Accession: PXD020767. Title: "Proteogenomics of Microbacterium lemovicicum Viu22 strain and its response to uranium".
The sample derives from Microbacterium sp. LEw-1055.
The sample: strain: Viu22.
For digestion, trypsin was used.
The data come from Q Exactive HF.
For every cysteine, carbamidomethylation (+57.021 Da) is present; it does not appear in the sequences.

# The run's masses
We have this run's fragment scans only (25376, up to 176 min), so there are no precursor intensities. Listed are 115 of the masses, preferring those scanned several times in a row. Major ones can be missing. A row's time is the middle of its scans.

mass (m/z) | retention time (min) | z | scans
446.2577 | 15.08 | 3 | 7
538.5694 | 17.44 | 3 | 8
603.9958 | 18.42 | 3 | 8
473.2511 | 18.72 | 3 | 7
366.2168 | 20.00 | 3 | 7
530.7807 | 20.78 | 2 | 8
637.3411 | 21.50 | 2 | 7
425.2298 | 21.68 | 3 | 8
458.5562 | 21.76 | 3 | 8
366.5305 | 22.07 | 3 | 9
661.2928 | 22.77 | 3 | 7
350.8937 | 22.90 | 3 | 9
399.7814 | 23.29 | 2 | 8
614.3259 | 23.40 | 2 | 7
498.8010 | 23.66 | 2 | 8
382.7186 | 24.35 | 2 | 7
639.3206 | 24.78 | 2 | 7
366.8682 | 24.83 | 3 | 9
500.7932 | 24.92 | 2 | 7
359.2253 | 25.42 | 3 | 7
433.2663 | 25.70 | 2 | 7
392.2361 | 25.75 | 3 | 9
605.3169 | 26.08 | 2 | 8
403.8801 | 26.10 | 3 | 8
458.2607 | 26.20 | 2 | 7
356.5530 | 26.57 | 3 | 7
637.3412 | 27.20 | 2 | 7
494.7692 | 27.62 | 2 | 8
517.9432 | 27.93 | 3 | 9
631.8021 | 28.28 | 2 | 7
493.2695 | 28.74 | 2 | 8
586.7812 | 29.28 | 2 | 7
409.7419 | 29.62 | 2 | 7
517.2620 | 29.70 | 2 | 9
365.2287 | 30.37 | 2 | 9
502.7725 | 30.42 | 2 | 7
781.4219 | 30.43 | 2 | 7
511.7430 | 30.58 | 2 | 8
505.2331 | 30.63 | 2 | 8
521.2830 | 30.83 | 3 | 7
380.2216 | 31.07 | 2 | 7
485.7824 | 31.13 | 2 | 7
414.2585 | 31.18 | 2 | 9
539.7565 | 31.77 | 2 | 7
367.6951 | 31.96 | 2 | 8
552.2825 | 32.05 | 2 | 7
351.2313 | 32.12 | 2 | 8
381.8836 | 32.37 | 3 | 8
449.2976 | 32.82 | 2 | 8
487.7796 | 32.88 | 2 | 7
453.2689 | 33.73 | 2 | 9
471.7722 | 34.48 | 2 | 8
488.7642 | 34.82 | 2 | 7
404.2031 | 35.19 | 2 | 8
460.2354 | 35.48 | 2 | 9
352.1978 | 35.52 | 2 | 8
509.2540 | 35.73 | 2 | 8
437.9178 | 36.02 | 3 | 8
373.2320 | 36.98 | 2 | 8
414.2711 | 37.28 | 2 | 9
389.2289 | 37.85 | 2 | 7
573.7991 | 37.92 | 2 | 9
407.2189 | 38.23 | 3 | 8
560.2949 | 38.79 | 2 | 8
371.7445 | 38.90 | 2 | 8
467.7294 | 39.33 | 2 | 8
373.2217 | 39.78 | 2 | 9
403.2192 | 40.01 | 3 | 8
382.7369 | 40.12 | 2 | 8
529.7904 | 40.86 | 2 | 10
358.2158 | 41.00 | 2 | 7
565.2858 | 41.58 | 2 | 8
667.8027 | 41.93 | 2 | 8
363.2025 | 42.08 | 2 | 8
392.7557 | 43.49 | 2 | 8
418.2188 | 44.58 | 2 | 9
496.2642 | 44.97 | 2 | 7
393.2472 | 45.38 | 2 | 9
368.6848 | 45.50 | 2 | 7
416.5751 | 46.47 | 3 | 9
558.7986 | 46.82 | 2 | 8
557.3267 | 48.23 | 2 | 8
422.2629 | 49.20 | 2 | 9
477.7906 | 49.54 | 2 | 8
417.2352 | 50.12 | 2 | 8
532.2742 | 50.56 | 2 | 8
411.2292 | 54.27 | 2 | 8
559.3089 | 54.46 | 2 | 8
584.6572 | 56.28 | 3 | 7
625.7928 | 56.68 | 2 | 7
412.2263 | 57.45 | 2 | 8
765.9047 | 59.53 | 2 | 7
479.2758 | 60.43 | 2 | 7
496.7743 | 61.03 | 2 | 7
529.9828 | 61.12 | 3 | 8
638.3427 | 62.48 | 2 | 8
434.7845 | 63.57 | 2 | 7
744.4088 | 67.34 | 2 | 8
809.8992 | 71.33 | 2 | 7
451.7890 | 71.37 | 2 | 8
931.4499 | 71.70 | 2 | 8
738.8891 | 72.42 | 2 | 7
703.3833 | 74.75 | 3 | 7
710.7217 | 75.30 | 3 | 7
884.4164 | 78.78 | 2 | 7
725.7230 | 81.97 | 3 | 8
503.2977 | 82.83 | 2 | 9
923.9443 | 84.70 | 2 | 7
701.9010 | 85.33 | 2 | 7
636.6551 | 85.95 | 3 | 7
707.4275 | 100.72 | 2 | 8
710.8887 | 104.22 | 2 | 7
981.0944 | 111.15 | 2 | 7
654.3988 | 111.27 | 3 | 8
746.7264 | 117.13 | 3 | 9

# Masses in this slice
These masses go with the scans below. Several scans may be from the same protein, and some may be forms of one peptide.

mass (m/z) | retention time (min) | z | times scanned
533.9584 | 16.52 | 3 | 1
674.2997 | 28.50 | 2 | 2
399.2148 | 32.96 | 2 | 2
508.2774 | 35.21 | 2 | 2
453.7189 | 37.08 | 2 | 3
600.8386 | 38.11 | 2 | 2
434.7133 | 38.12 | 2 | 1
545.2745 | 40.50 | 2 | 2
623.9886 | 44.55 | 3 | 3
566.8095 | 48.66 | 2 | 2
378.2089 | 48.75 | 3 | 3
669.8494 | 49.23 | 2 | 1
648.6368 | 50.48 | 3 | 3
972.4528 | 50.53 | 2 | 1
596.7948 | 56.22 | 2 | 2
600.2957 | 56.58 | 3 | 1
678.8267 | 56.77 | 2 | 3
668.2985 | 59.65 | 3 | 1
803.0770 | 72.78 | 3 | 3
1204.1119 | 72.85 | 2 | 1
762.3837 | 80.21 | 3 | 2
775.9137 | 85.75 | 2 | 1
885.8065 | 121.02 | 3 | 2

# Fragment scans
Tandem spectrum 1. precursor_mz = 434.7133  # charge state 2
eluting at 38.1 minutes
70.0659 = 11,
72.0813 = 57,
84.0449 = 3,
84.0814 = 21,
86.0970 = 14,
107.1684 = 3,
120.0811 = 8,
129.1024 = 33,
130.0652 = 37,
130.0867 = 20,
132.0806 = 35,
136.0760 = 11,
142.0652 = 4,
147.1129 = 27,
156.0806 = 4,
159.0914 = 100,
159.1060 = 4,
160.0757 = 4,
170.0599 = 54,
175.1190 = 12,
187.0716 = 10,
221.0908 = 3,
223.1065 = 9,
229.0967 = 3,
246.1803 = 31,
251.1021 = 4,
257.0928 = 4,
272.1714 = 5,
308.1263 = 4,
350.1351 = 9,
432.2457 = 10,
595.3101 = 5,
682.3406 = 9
Match: WSYGEVK, secure, 99%
Protein: a variant or close relative of DNA-directed RNA polymerase subunit beta' (rpoC, A0A4Y3QLJ9, Microbacterium testaceum)
Interpreted peaks:
* 72.08 = imm. V
* 84.04 = imm. E-H2O
* 84.08 = imm. K-NH3
* 129.10 = y1-H2O
* 130.09 = y1-NH3
* 136.08 = imm. Y
* 147.11 = y1
* 159.09 = imm. W
* 187.07 = internal GE
* 221.09 = internal YG
* 223.11 = internal SY-CO
* 246.18 = y2
* 251.10 = internal SY
* 308.13 = internal SYG
* 350.14 = internal YGE
* 432.25 = y4
* 595.31 = y5
* 682.34 = y6

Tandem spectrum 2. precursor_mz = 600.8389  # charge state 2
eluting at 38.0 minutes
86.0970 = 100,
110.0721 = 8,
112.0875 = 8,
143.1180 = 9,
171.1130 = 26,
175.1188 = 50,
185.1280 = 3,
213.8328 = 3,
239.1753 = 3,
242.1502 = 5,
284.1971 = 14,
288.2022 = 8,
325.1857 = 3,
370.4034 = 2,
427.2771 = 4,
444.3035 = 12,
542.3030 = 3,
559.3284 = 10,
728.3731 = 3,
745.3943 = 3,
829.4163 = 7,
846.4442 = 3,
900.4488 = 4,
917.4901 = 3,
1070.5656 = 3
Match: IGLATADDIRR, secure, 99%
Protein: DNA-directed RNA polymerase subunit beta' (rpoC, A0A4Y3QLJ9, Microbacterium testaceum)
Interpreted peaks:
* 86.10 = imm. L/I
* 112.09 = imm. R-NH3
* 143.12 = a2
* 171.11 = b2
* 175.12 = y1
* 185.13 = internal LA
* 242.15 = internal GLA
* 284.20 = b3
* 427.28 = y3-NH3
* 444.30 = y3
* 542.30 = y4-NH3
* 559.33 = y4
* 728.37 = y6-NH3
* 745.39 = y6
* 829.42 = y7-NH3
* 846.44 = y7
* 900.45 = y8-NH3
* 1070.57 = y10-NH3

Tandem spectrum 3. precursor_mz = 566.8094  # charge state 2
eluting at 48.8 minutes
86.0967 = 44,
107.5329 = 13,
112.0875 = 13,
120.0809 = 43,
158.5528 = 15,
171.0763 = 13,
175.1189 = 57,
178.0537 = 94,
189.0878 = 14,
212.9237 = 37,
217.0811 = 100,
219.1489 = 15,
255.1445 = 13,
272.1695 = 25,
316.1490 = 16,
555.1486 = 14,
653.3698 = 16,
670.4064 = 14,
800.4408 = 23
Match: TDVFELRPR, secure, 99%
Protein: ABC transporter ATP-binding protein (RSA3_12820, A0A147F5E1, Microbacterium testaceum)
Interpreted peaks:
* 86.10 = imm. L/I
* 112.09 = imm. R-NH3
* 120.08 = imm. F
* 175.12 = y1
* 189.09 = a2
* 217.08 = b2
* 255.14 = y2-NH3
* 272.17 = y2
* 316.15 = b3
* 653.37 = y5-NH3
* 670.41 = y5
* 800.44 = y6-NH3

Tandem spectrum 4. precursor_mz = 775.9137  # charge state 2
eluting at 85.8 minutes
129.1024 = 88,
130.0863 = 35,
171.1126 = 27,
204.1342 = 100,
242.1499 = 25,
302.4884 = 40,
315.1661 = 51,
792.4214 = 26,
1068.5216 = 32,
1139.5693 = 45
Match: LGIQAFEPQLVEGK + a sodium ion in place of a proton (+21.982 Da) (site open), uncertain, 40%
Protein: DNA-directed RNA polymerase subunit beta' (rpoC, A0A4Y3QLJ9, Microbacterium testaceum), if the peptide is right
Interpreted peaks:
* 129.10 = y1-H2O
* 130.09 = y1-NH3
* 171.11 = b2
* 204.13 = y2
* 242.15 = internal IQ
* 792.42 = y7
* 1139.57 = y10

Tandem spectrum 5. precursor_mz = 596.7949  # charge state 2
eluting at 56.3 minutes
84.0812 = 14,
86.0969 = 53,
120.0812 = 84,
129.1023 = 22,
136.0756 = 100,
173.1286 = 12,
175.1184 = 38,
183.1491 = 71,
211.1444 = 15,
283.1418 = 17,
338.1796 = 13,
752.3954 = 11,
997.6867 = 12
Match: PLDDIATEYR, probable, 90%
Interpreted peaks:
* 86.10 = imm. L/I
* 136.08 = imm. Y
* 175.12 = y1
* 183.15 = a2
* 211.14 = b2
* 338.18 = y2
* 752.40 = y6

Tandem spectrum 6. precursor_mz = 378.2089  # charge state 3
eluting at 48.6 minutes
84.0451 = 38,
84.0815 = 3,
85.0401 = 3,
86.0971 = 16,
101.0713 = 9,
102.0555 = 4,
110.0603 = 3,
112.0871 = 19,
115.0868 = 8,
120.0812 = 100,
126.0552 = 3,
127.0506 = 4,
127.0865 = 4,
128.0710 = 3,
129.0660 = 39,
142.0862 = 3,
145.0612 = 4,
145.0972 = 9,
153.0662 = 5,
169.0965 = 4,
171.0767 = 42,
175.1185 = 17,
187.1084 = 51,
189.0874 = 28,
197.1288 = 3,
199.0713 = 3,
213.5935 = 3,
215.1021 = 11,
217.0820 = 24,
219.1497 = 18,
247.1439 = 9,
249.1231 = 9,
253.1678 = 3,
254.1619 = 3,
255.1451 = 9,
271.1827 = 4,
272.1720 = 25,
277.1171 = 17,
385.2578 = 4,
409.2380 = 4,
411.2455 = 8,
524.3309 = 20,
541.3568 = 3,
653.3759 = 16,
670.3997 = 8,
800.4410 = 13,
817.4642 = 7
The same neutral mass as scan 3, at another charge and at about the same time. Recurring here: that scan's b2, y1, y2 and y5.
Match: TDVFELRPR, secure, 99%
Protein: ABC transporter ATP-binding protein (RSA3_12820, A0A147F5E1, Microbacterium testaceum)
Interpreted peaks:
* 84.05 = imm. E-H2O
* 86.10 = imm. L/I
* 102.06 = imm. E
* 112.09 = imm. R-NH3
* 120.08 = imm. F
* 175.12 = y1
* 187.11 = internal DV-CO
* 189.09 = a2
* 199.07 = b2-H2O
* 215.10 = internal DV
* 217.08 = b2
* 219.15 = internal VF-CO
* 247.14 = internal VF
* 249.12 = internal FE-CO
* 254.16 = y2-H2O
* 255.15 = y2-NH3
* 271.18 = y4^2
* 272.17 = y2
* 277.12 = internal FE
* 409.24 = y6^2
* 411.25 = y3-NH3
* 524.33 = y4-NH3
* 541.36 = y4
* 653.38 = y5-NH3
* 670.40 = y5
* 800.44 = y6-NH3
* 817.46 = y6

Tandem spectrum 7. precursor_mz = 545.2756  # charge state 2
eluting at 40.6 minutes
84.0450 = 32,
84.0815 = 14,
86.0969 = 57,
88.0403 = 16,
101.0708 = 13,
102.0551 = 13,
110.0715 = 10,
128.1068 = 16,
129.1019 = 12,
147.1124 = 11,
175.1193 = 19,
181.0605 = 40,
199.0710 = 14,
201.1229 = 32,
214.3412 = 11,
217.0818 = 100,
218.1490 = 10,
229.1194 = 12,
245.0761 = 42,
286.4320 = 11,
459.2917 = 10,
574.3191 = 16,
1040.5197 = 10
Match: DEGTLDLQAK, secure, 99%
Protein: DNA-directed RNA polymerase subunit beta' (rpoC, A0A4Y3QLJ9, Microbacterium testaceum)
Interpreted peaks:
* 84.05 = imm. E-H2O
* 84.08 = imm. K-NH3
* 86.10 = imm. L/I
* 88.04 = a1
* 101.07 = imm. Q
* 102.06 = imm. E
* 129.10 = y1-H2O
* 147.11 = y1
* 201.12 = y2-NH3
* 217.08 = a2
* 218.15 = y2
* 229.12 = internal LD
* 245.08 = b2
* 459.29 = y4
* 574.32 = y5

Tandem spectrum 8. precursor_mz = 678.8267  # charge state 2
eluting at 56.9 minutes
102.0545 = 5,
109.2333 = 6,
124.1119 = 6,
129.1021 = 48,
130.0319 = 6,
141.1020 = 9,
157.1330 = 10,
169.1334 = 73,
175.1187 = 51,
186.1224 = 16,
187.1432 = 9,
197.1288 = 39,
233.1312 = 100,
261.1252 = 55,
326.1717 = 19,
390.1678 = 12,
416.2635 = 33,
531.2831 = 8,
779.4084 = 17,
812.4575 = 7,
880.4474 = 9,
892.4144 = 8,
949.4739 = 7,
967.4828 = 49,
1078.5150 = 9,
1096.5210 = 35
Match: M[Oxidation]LESTTFDQIR, uncertain, 50%; M[Oxidation]LESTTFDQLR, uncertain, 50%
Protein: DNA-directed RNA polymerase subunit beta' (rpoC, A0A4Y3QLJ9, Microbacterium testaceum)
Interpreted peaks, assuming the first:
* 102.05 = imm. E
* 175.12 = y1
* 197.13 = b2-CH4SO
* 233.13 = a2
* 261.13 = b2
* 326.17 = b3-CH4SO
* 390.17 = b3
* 416.26 = y3
* 531.28 = y4
* 779.41 = y6
* 880.45 = y7
* 949.47 = y8-H2O
* 967.48 = y8
* 1078.52 = y9-H2O
* 1096.52 = y9

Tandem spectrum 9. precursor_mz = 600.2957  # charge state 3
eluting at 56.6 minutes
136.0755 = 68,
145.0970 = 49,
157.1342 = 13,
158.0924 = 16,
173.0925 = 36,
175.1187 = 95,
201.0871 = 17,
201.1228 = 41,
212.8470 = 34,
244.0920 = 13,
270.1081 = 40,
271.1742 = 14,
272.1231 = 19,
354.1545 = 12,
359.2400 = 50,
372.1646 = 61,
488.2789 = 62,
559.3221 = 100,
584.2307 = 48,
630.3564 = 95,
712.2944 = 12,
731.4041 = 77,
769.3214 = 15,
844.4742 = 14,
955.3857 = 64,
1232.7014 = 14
Match: YAHPGDAGADLTAAEALR, secure, 99%
Interpreted peaks:
* 136.08 = imm. Y
* 145.10 = internal TA-CO
* 158.09 = y1-NH3
* 173.09 = internal TA
* 175.12 = y1
* 201.09 = internal AE
* 244.09 = internal GDA
* 270.11 = internal PGD
* 271.17 = y2-NH3
* 272.12 = internal AAE
* 354.15 = b3-H2O
* 359.24 = y3
* 372.16 = b3
* 488.28 = y4
* 559.32 = y5
* 630.36 = y6
* 712.29 = b7
* 731.40 = y7
* 769.32 = b8
* 844.47 = y8
* 955.39 = b10

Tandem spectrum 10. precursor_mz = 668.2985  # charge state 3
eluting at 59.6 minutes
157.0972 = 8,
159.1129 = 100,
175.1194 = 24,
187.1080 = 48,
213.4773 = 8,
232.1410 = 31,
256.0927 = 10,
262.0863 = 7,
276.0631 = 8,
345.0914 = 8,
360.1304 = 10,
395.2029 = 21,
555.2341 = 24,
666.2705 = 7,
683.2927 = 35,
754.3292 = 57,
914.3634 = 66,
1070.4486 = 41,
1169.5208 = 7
Match: SVLTCDSAVGVCAQCYGR, secure, 99%
Protein: a variant or close relative of DNA-directed RNA polymerase subunit beta' (rpoC, A0A4Y3QLJ9, Microbacterium testaceum)
Interpreted peaks:
* 157.10 = internal VG
* 159.11 = a2
* 175.12 = y1
* 187.11 = b2
* 232.14 = y2
* 262.09 = internal TC
* 276.06 = internal CD
* 395.20 = y3
* 555.23 = y4
* 666.27 = y5-NH3
* 683.29 = y5
* 754.33 = y6
* 914.36 = y7
* 1070.45 = y9
* 1169.52 = y10

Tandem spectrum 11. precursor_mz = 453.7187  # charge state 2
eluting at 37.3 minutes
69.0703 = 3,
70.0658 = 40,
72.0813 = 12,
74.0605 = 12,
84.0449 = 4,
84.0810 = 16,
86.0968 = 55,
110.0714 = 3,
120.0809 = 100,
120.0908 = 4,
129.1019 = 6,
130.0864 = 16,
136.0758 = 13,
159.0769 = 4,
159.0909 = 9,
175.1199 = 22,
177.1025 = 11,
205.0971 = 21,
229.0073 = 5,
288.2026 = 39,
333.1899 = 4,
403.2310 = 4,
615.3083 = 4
Match: FGSPDDLR, secure, 99%
Protein: 1,4-alpha-glucan branching protein GlgB (glgB, A0ACD4B1G8, Microbacterium maritypicum)
Interpreted peaks:
* 70.07 = imm. P
* 86.10 = imm. L/I
* 120.08 = imm. F
* 175.12 = y1
* 177.10 = a2
* 205.10 = b2
* 288.20 = y2
* 403.23 = y3
* 615.31 = y5

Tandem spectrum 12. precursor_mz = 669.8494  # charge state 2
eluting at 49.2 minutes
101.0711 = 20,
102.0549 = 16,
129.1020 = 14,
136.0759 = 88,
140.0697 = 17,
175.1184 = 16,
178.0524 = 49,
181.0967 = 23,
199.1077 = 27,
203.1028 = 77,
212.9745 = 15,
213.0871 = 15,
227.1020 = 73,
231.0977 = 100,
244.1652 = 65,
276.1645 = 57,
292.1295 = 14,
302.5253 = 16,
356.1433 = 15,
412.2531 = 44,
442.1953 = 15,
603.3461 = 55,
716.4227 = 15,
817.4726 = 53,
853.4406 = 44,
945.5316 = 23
Match: TEYQTIVVETR, secure, 99%
Interpreted peaks:
* 101.07 = imm. Q
* 102.05 = imm. E
* 136.08 = imm. Y
* 175.12 = y1
* 203.10 = a2
* 213.09 = b2-H2O
* 231.10 = b2
* 276.16 = y2
* 292.13 = internal YQ
* 603.35 = y5
* 716.42 = y6
* 817.47 = y7
* 945.53 = y8

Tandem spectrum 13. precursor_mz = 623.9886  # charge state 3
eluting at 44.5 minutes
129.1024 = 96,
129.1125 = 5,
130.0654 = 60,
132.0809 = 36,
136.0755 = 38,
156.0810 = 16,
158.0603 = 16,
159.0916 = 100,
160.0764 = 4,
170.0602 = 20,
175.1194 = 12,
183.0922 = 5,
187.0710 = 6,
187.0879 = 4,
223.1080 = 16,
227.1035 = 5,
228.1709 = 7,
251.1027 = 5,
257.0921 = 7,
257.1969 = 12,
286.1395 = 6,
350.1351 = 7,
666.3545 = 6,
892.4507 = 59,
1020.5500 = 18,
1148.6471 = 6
Match: WSYGEVKKPETINYR, probable, 90%
Protein: a variant or close relative of DNA-directed RNA polymerase subunit beta' (rpoC, A0A4Y3QLJ9, Microbacterium testaceum)
Interpreted peaks:
* 129.11 = imm. R
* 136.08 = imm. Y
* 159.09 = imm. W
* 175.12 = y1
* 187.07 = internal GE
* 223.11 = internal SY-CO
* 227.10 = internal PE
* 228.17 = internal VK
* 251.10 = internal SY
* 257.20 = internal KK
* 286.14 = internal GEV
* 350.14 = internal YGE
* 666.35 = y5
* 892.45 = y7
* 1020.55 = y8
* 1148.65 = y9

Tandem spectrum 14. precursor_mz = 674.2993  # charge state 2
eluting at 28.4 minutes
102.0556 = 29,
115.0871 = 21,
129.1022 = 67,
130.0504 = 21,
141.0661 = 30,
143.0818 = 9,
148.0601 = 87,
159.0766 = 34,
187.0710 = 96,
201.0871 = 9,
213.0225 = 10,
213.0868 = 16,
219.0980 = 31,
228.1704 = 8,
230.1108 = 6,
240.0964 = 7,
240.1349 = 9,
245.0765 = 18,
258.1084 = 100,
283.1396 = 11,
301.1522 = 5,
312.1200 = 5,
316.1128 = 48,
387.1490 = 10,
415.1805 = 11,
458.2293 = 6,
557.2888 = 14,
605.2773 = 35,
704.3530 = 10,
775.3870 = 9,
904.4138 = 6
Match: ADAADEAVKEEAE, secure, 99%
Interpreted peaks:
* 102.06 = imm. E
* 115.09 = internal AA-CO
* 130.05 = y1-H2O
* 143.08 = internal AA
* 148.06 = y1
* 159.08 = a2
* 187.07 = b2
* 201.09 = y2-H2O
* 219.10 = y2
* 228.17 = internal VK
* 230.11 = a3
* 240.10 = b3-H2O
* 245.08 = internal DE
* 258.11 = b3
* 316.11 = internal ADE
* 387.15 = internal AADE
* 415.18 = internal DEAV
* 605.28 = y5
* 704.35 = y6
* 775.39 = y7
* 904.41 = y8

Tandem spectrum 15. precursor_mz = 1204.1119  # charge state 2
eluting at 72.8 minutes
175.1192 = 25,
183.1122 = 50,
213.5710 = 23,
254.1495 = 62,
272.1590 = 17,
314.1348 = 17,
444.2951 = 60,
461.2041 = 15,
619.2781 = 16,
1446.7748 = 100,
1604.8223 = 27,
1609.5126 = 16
Match: VTAAPSEFSAPGKETVEFDAVVR, uncertain, 60%
Interpreted peaks:
* 175.12 = y1
* 183.11 = b2-H2O
* 254.15 = b3-H2O
* 272.16 = b3
* 314.13 = internal PSE
* 444.30 = y4
* 461.20 = internal PSEF
* 1446.77 = y13
* 1604.82 = y15

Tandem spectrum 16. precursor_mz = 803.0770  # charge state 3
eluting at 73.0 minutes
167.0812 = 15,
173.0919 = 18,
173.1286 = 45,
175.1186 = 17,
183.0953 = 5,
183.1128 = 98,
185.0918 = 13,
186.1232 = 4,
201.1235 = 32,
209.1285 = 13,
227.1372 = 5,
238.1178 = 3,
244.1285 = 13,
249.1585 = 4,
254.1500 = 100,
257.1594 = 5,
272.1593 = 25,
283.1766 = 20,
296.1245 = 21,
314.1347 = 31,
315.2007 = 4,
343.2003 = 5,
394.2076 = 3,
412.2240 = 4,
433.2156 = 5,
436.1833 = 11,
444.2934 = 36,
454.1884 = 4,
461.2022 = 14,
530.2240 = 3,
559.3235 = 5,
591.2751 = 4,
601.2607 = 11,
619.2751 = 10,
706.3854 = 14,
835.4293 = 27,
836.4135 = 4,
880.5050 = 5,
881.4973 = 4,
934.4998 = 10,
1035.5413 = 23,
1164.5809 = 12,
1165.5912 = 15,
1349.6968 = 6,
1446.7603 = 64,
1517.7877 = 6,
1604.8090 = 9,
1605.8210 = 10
Match: VTAAPSEFSAPGKETVEFDAVVR, secure, 99%
Interpreted peaks:
* 167.08 = internal PS-H2O
* 173.09 = internal TA
* 173.13 = a2
* 175.12 = y1
* 183.11 = b2-H2O
* 185.09 = internal PS
* 186.12 = internal GK
* 201.12 = b2
* 244.13 = internal TAA
* 254.15 = b3-H2O
* 257.16 = y2-NH3
* 272.16 = b3
* 283.18 = internal PGK
* 296.12 = internal PSE-H2O
* 314.13 = internal PSE
* 315.20 = a4
* 343.20 = b4
* 444.29 = y4
* 461.20 = internal PSEF
* 559.32 = y5
* 619.28 = internal PSEFSA
* 706.39 = y6
* 835.43 = y7
* 934.50 = y8
* 1035.54 = y9
* 1164.58 = y10
* 1165.59 = y10 iso1
* 1349.70 = y12
* 1446.76 = y13
* 1517.79 = y14
* 1604.81 = y15
* 1605.82 = y15 iso1

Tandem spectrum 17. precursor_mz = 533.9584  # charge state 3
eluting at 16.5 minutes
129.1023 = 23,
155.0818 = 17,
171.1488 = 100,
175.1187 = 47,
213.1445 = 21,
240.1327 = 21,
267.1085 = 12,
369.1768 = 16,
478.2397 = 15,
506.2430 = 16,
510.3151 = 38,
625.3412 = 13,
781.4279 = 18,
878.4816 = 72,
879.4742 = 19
Match: VVEKEHPGVDVHVR, probable, 90%
Protein: a variant or close relative of PhoH-like protein (NS220_01030, A0A147F1I7, Microbacterium testaceum)
Interpreted peaks:
* 155.08 = internal PG
* 171.15 = a2
* 175.12 = y1
* 267.11 = internal EH
* 369.18 = internal PGVD
* 510.32 = y4
* 625.34 = y5
* 781.43 = y7
* 878.48 = y8

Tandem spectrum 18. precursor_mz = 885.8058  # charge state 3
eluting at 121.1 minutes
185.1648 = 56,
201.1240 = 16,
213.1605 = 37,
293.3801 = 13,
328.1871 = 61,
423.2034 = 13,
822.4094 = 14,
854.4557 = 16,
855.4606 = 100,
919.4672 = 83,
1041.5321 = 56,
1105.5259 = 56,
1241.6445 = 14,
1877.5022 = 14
Match: IVDIGEAVGIIAAQSIGEPGTQLTM[Oxidation]R, uncertain, 45%; LVDIGEAVGIIAAQSIGEPGTQLTM[Oxidation]R, uncertain, 45%
Protein: DNA-directed RNA polymerase subunit beta' (rpoC, A0A4Y3QLJ9, Microbacterium testaceum)
Interpreted peaks, assuming the first:
* 185.16 = a2
* 201.12 = internal SI
* 213.16 = b2
* 328.19 = b3
* 423.20 = y3
* 822.41 = y7
* 854.46 = b9
* 919.47 = y8
* 1041.53 = y10-CH4SO
* 1105.53 = y10
* 1241.64 = y12-CH4SO

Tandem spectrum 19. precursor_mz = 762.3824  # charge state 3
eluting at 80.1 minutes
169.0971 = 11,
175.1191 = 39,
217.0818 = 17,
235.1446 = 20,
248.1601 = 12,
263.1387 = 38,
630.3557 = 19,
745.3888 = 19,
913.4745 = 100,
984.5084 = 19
Match: VYLGGPDDGSQIVAPADAEIAAR, probable, 90%
Interpreted peaks:
* 169.10 = internal AP
* 175.12 = y1
* 235.14 = a2
* 263.14 = b2
* 630.36 = y6
* 745.39 = y7
* 913.47 = y9
* 984.51 = y10

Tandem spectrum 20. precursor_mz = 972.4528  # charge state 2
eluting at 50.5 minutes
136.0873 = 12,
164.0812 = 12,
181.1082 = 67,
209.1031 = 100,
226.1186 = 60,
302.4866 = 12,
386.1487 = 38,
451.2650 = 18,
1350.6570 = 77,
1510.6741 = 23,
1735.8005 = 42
Match: HAPQCPESSAAIEDIYR, probable, 90%
Interpreted peaks:
* 181.11 = a2
* 209.10 = b2
* 226.12 = internal PQ
* 386.15 = internal PQC
* 451.27 = y3
* 1350.66 = y12
* 1510.67 = y13
* 1735.80 = y15

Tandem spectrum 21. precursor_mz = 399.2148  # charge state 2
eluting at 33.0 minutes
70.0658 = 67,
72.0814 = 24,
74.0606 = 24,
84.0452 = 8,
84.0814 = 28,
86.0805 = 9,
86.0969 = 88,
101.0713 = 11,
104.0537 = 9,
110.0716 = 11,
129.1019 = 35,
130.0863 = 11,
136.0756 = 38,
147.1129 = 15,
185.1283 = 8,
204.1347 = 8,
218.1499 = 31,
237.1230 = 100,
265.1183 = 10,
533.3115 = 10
Match: TYLAMAK, probable, 95%
Protein: PhoH-like protein (NS220_01030, A0A147F1I7, Microbacterium testaceum)
Interpreted peaks:
* 74.06 = a1
* 84.08 = imm. K-NH3
* 86.10 = imm. L/I
* 104.05 = imm. M
* 129.10 = y1-H2O
* 130.09 = y1-NH3
* 136.08 = imm. Y
* 147.11 = y1
* 185.13 = internal LA
* 218.15 = y2
* 237.12 = a2
* 265.12 = b2
* 533.31 = y5

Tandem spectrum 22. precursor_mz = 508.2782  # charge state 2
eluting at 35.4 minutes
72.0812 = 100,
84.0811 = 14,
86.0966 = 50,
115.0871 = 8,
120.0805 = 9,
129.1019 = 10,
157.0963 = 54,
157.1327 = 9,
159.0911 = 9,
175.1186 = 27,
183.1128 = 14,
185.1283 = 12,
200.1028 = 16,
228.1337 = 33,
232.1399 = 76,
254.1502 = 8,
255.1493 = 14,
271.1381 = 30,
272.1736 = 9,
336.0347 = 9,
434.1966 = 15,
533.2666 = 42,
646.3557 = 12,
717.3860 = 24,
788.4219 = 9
Match: VGAAALVSDGR, secure, 99%
Interpreted peaks:
* 72.08 = imm. V
* 86.10 = imm. L/I
* 129.10 = a2
* 157.10 = b2
* 157.13 = internal AL-CO
* 175.12 = y1
* 185.13 = internal AL
* 200.10 = internal GAA
* 228.13 = b3
* 232.14 = y2
* 271.14 = internal GAAA
* 434.20 = y4
* 533.27 = y5
* 646.36 = y6
* 717.39 = y7
* 788.42 = y8

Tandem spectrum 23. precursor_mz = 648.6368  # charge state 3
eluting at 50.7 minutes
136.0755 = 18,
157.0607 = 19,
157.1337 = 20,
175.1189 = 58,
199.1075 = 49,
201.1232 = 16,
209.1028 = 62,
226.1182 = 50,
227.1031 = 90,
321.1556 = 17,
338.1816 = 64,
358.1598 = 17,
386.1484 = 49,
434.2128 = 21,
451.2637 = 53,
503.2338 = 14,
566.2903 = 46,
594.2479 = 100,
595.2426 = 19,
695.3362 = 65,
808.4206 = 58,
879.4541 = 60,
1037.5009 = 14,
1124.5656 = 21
Match: HAPQCPESSAAIEDIYR, secure, 99%
Interpreted peaks:
* 136.08 = imm. Y
* 175.12 = y1
* 199.11 = internal PE-CO
* 209.10 = b2
* 226.12 = internal PQ
* 227.10 = internal PE
* 321.16 = y2-NH3
* 338.18 = y2
* 358.16 = internal IED
* 386.15 = internal PQC
* 434.21 = b4
* 451.26 = y3
* 566.29 = y4
* 594.25 = b5
* 695.34 = y5
* 808.42 = y6
* 879.45 = y7
* 1124.57 = y10

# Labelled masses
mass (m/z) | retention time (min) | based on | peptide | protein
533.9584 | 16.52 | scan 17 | VVEKEHPGVDVHVR | a variant or close relative of PhoH-like protein (A0A147F1I7)
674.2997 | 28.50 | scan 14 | ADAADEAVKEEAE | -
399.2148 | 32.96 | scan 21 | TYLAMAK | PhoH-like protein (A0A147F1I7)
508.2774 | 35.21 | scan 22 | VGAAALVSDGR | -
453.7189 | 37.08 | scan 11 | FGSPDDLR | glgB
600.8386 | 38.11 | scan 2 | IGLATADDIRR | rpoC
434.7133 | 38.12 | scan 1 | WSYGEVK | a variant or close relative of rpoC
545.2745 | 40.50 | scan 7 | DEGTLDLQAK | rpoC
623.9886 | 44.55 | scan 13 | WSYGEVKKPETINYR | a variant or close relative of rpoC
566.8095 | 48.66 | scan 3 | TDVFELRPR | ABC transporter ATP-binding protein (A0A147F5E1)
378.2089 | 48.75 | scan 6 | TDVFELRPR | ABC transporter ATP-binding protein (A0A147F5E1)
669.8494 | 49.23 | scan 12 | TEYQTIVVETR | -
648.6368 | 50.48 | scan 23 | HAPQCPESSAAIEDIYR | -
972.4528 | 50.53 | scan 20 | HAPQCPESSAAIEDIYR | -
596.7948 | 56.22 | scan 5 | PLDDIATEYR | -
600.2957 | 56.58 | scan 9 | YAHPGDAGADLTAAEALR | -
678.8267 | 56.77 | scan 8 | M[Oxidation]LESTTFDQIR (I or L uncertain) | rpoC
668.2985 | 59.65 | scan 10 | SVLTCDSAVGVCAQCYGR | a variant or close relative of rpoC
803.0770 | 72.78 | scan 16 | VTAAPSEFSAPGKETVEFDAVVR | -
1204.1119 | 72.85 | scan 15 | VTAAPSEFSAPGKETVEFDAVVR (uncertain) | -
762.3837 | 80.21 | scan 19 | VYLGGPDDGSQIVAPADAEIAAR | -
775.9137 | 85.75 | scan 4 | LGIQAFEPQLVEGK with a sodium ion in place of a proton (+21.982 Da) (unlocalised) (only a guess) | rpoC, if the peptide is right
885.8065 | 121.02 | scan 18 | IVDIGEAVGIIAAQSIGEPGTQLTM[Oxidation]R (I or L uncertain) | rpoC

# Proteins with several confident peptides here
- Scans 1, 2, 7, 8, 10, 13 and 18: 7 peptides of DNA-directed RNA polymerase subunit beta' (rpoC, A0A4Y3QLJ9, Microbacterium testaceum) or of its close relatives. Scan 4 may belong here too.
- Scans 17 and 21: 2 peptides of PhoH-like protein (NS220_01030, A0A147F1I7, Microbacterium testaceum) or of its close relatives.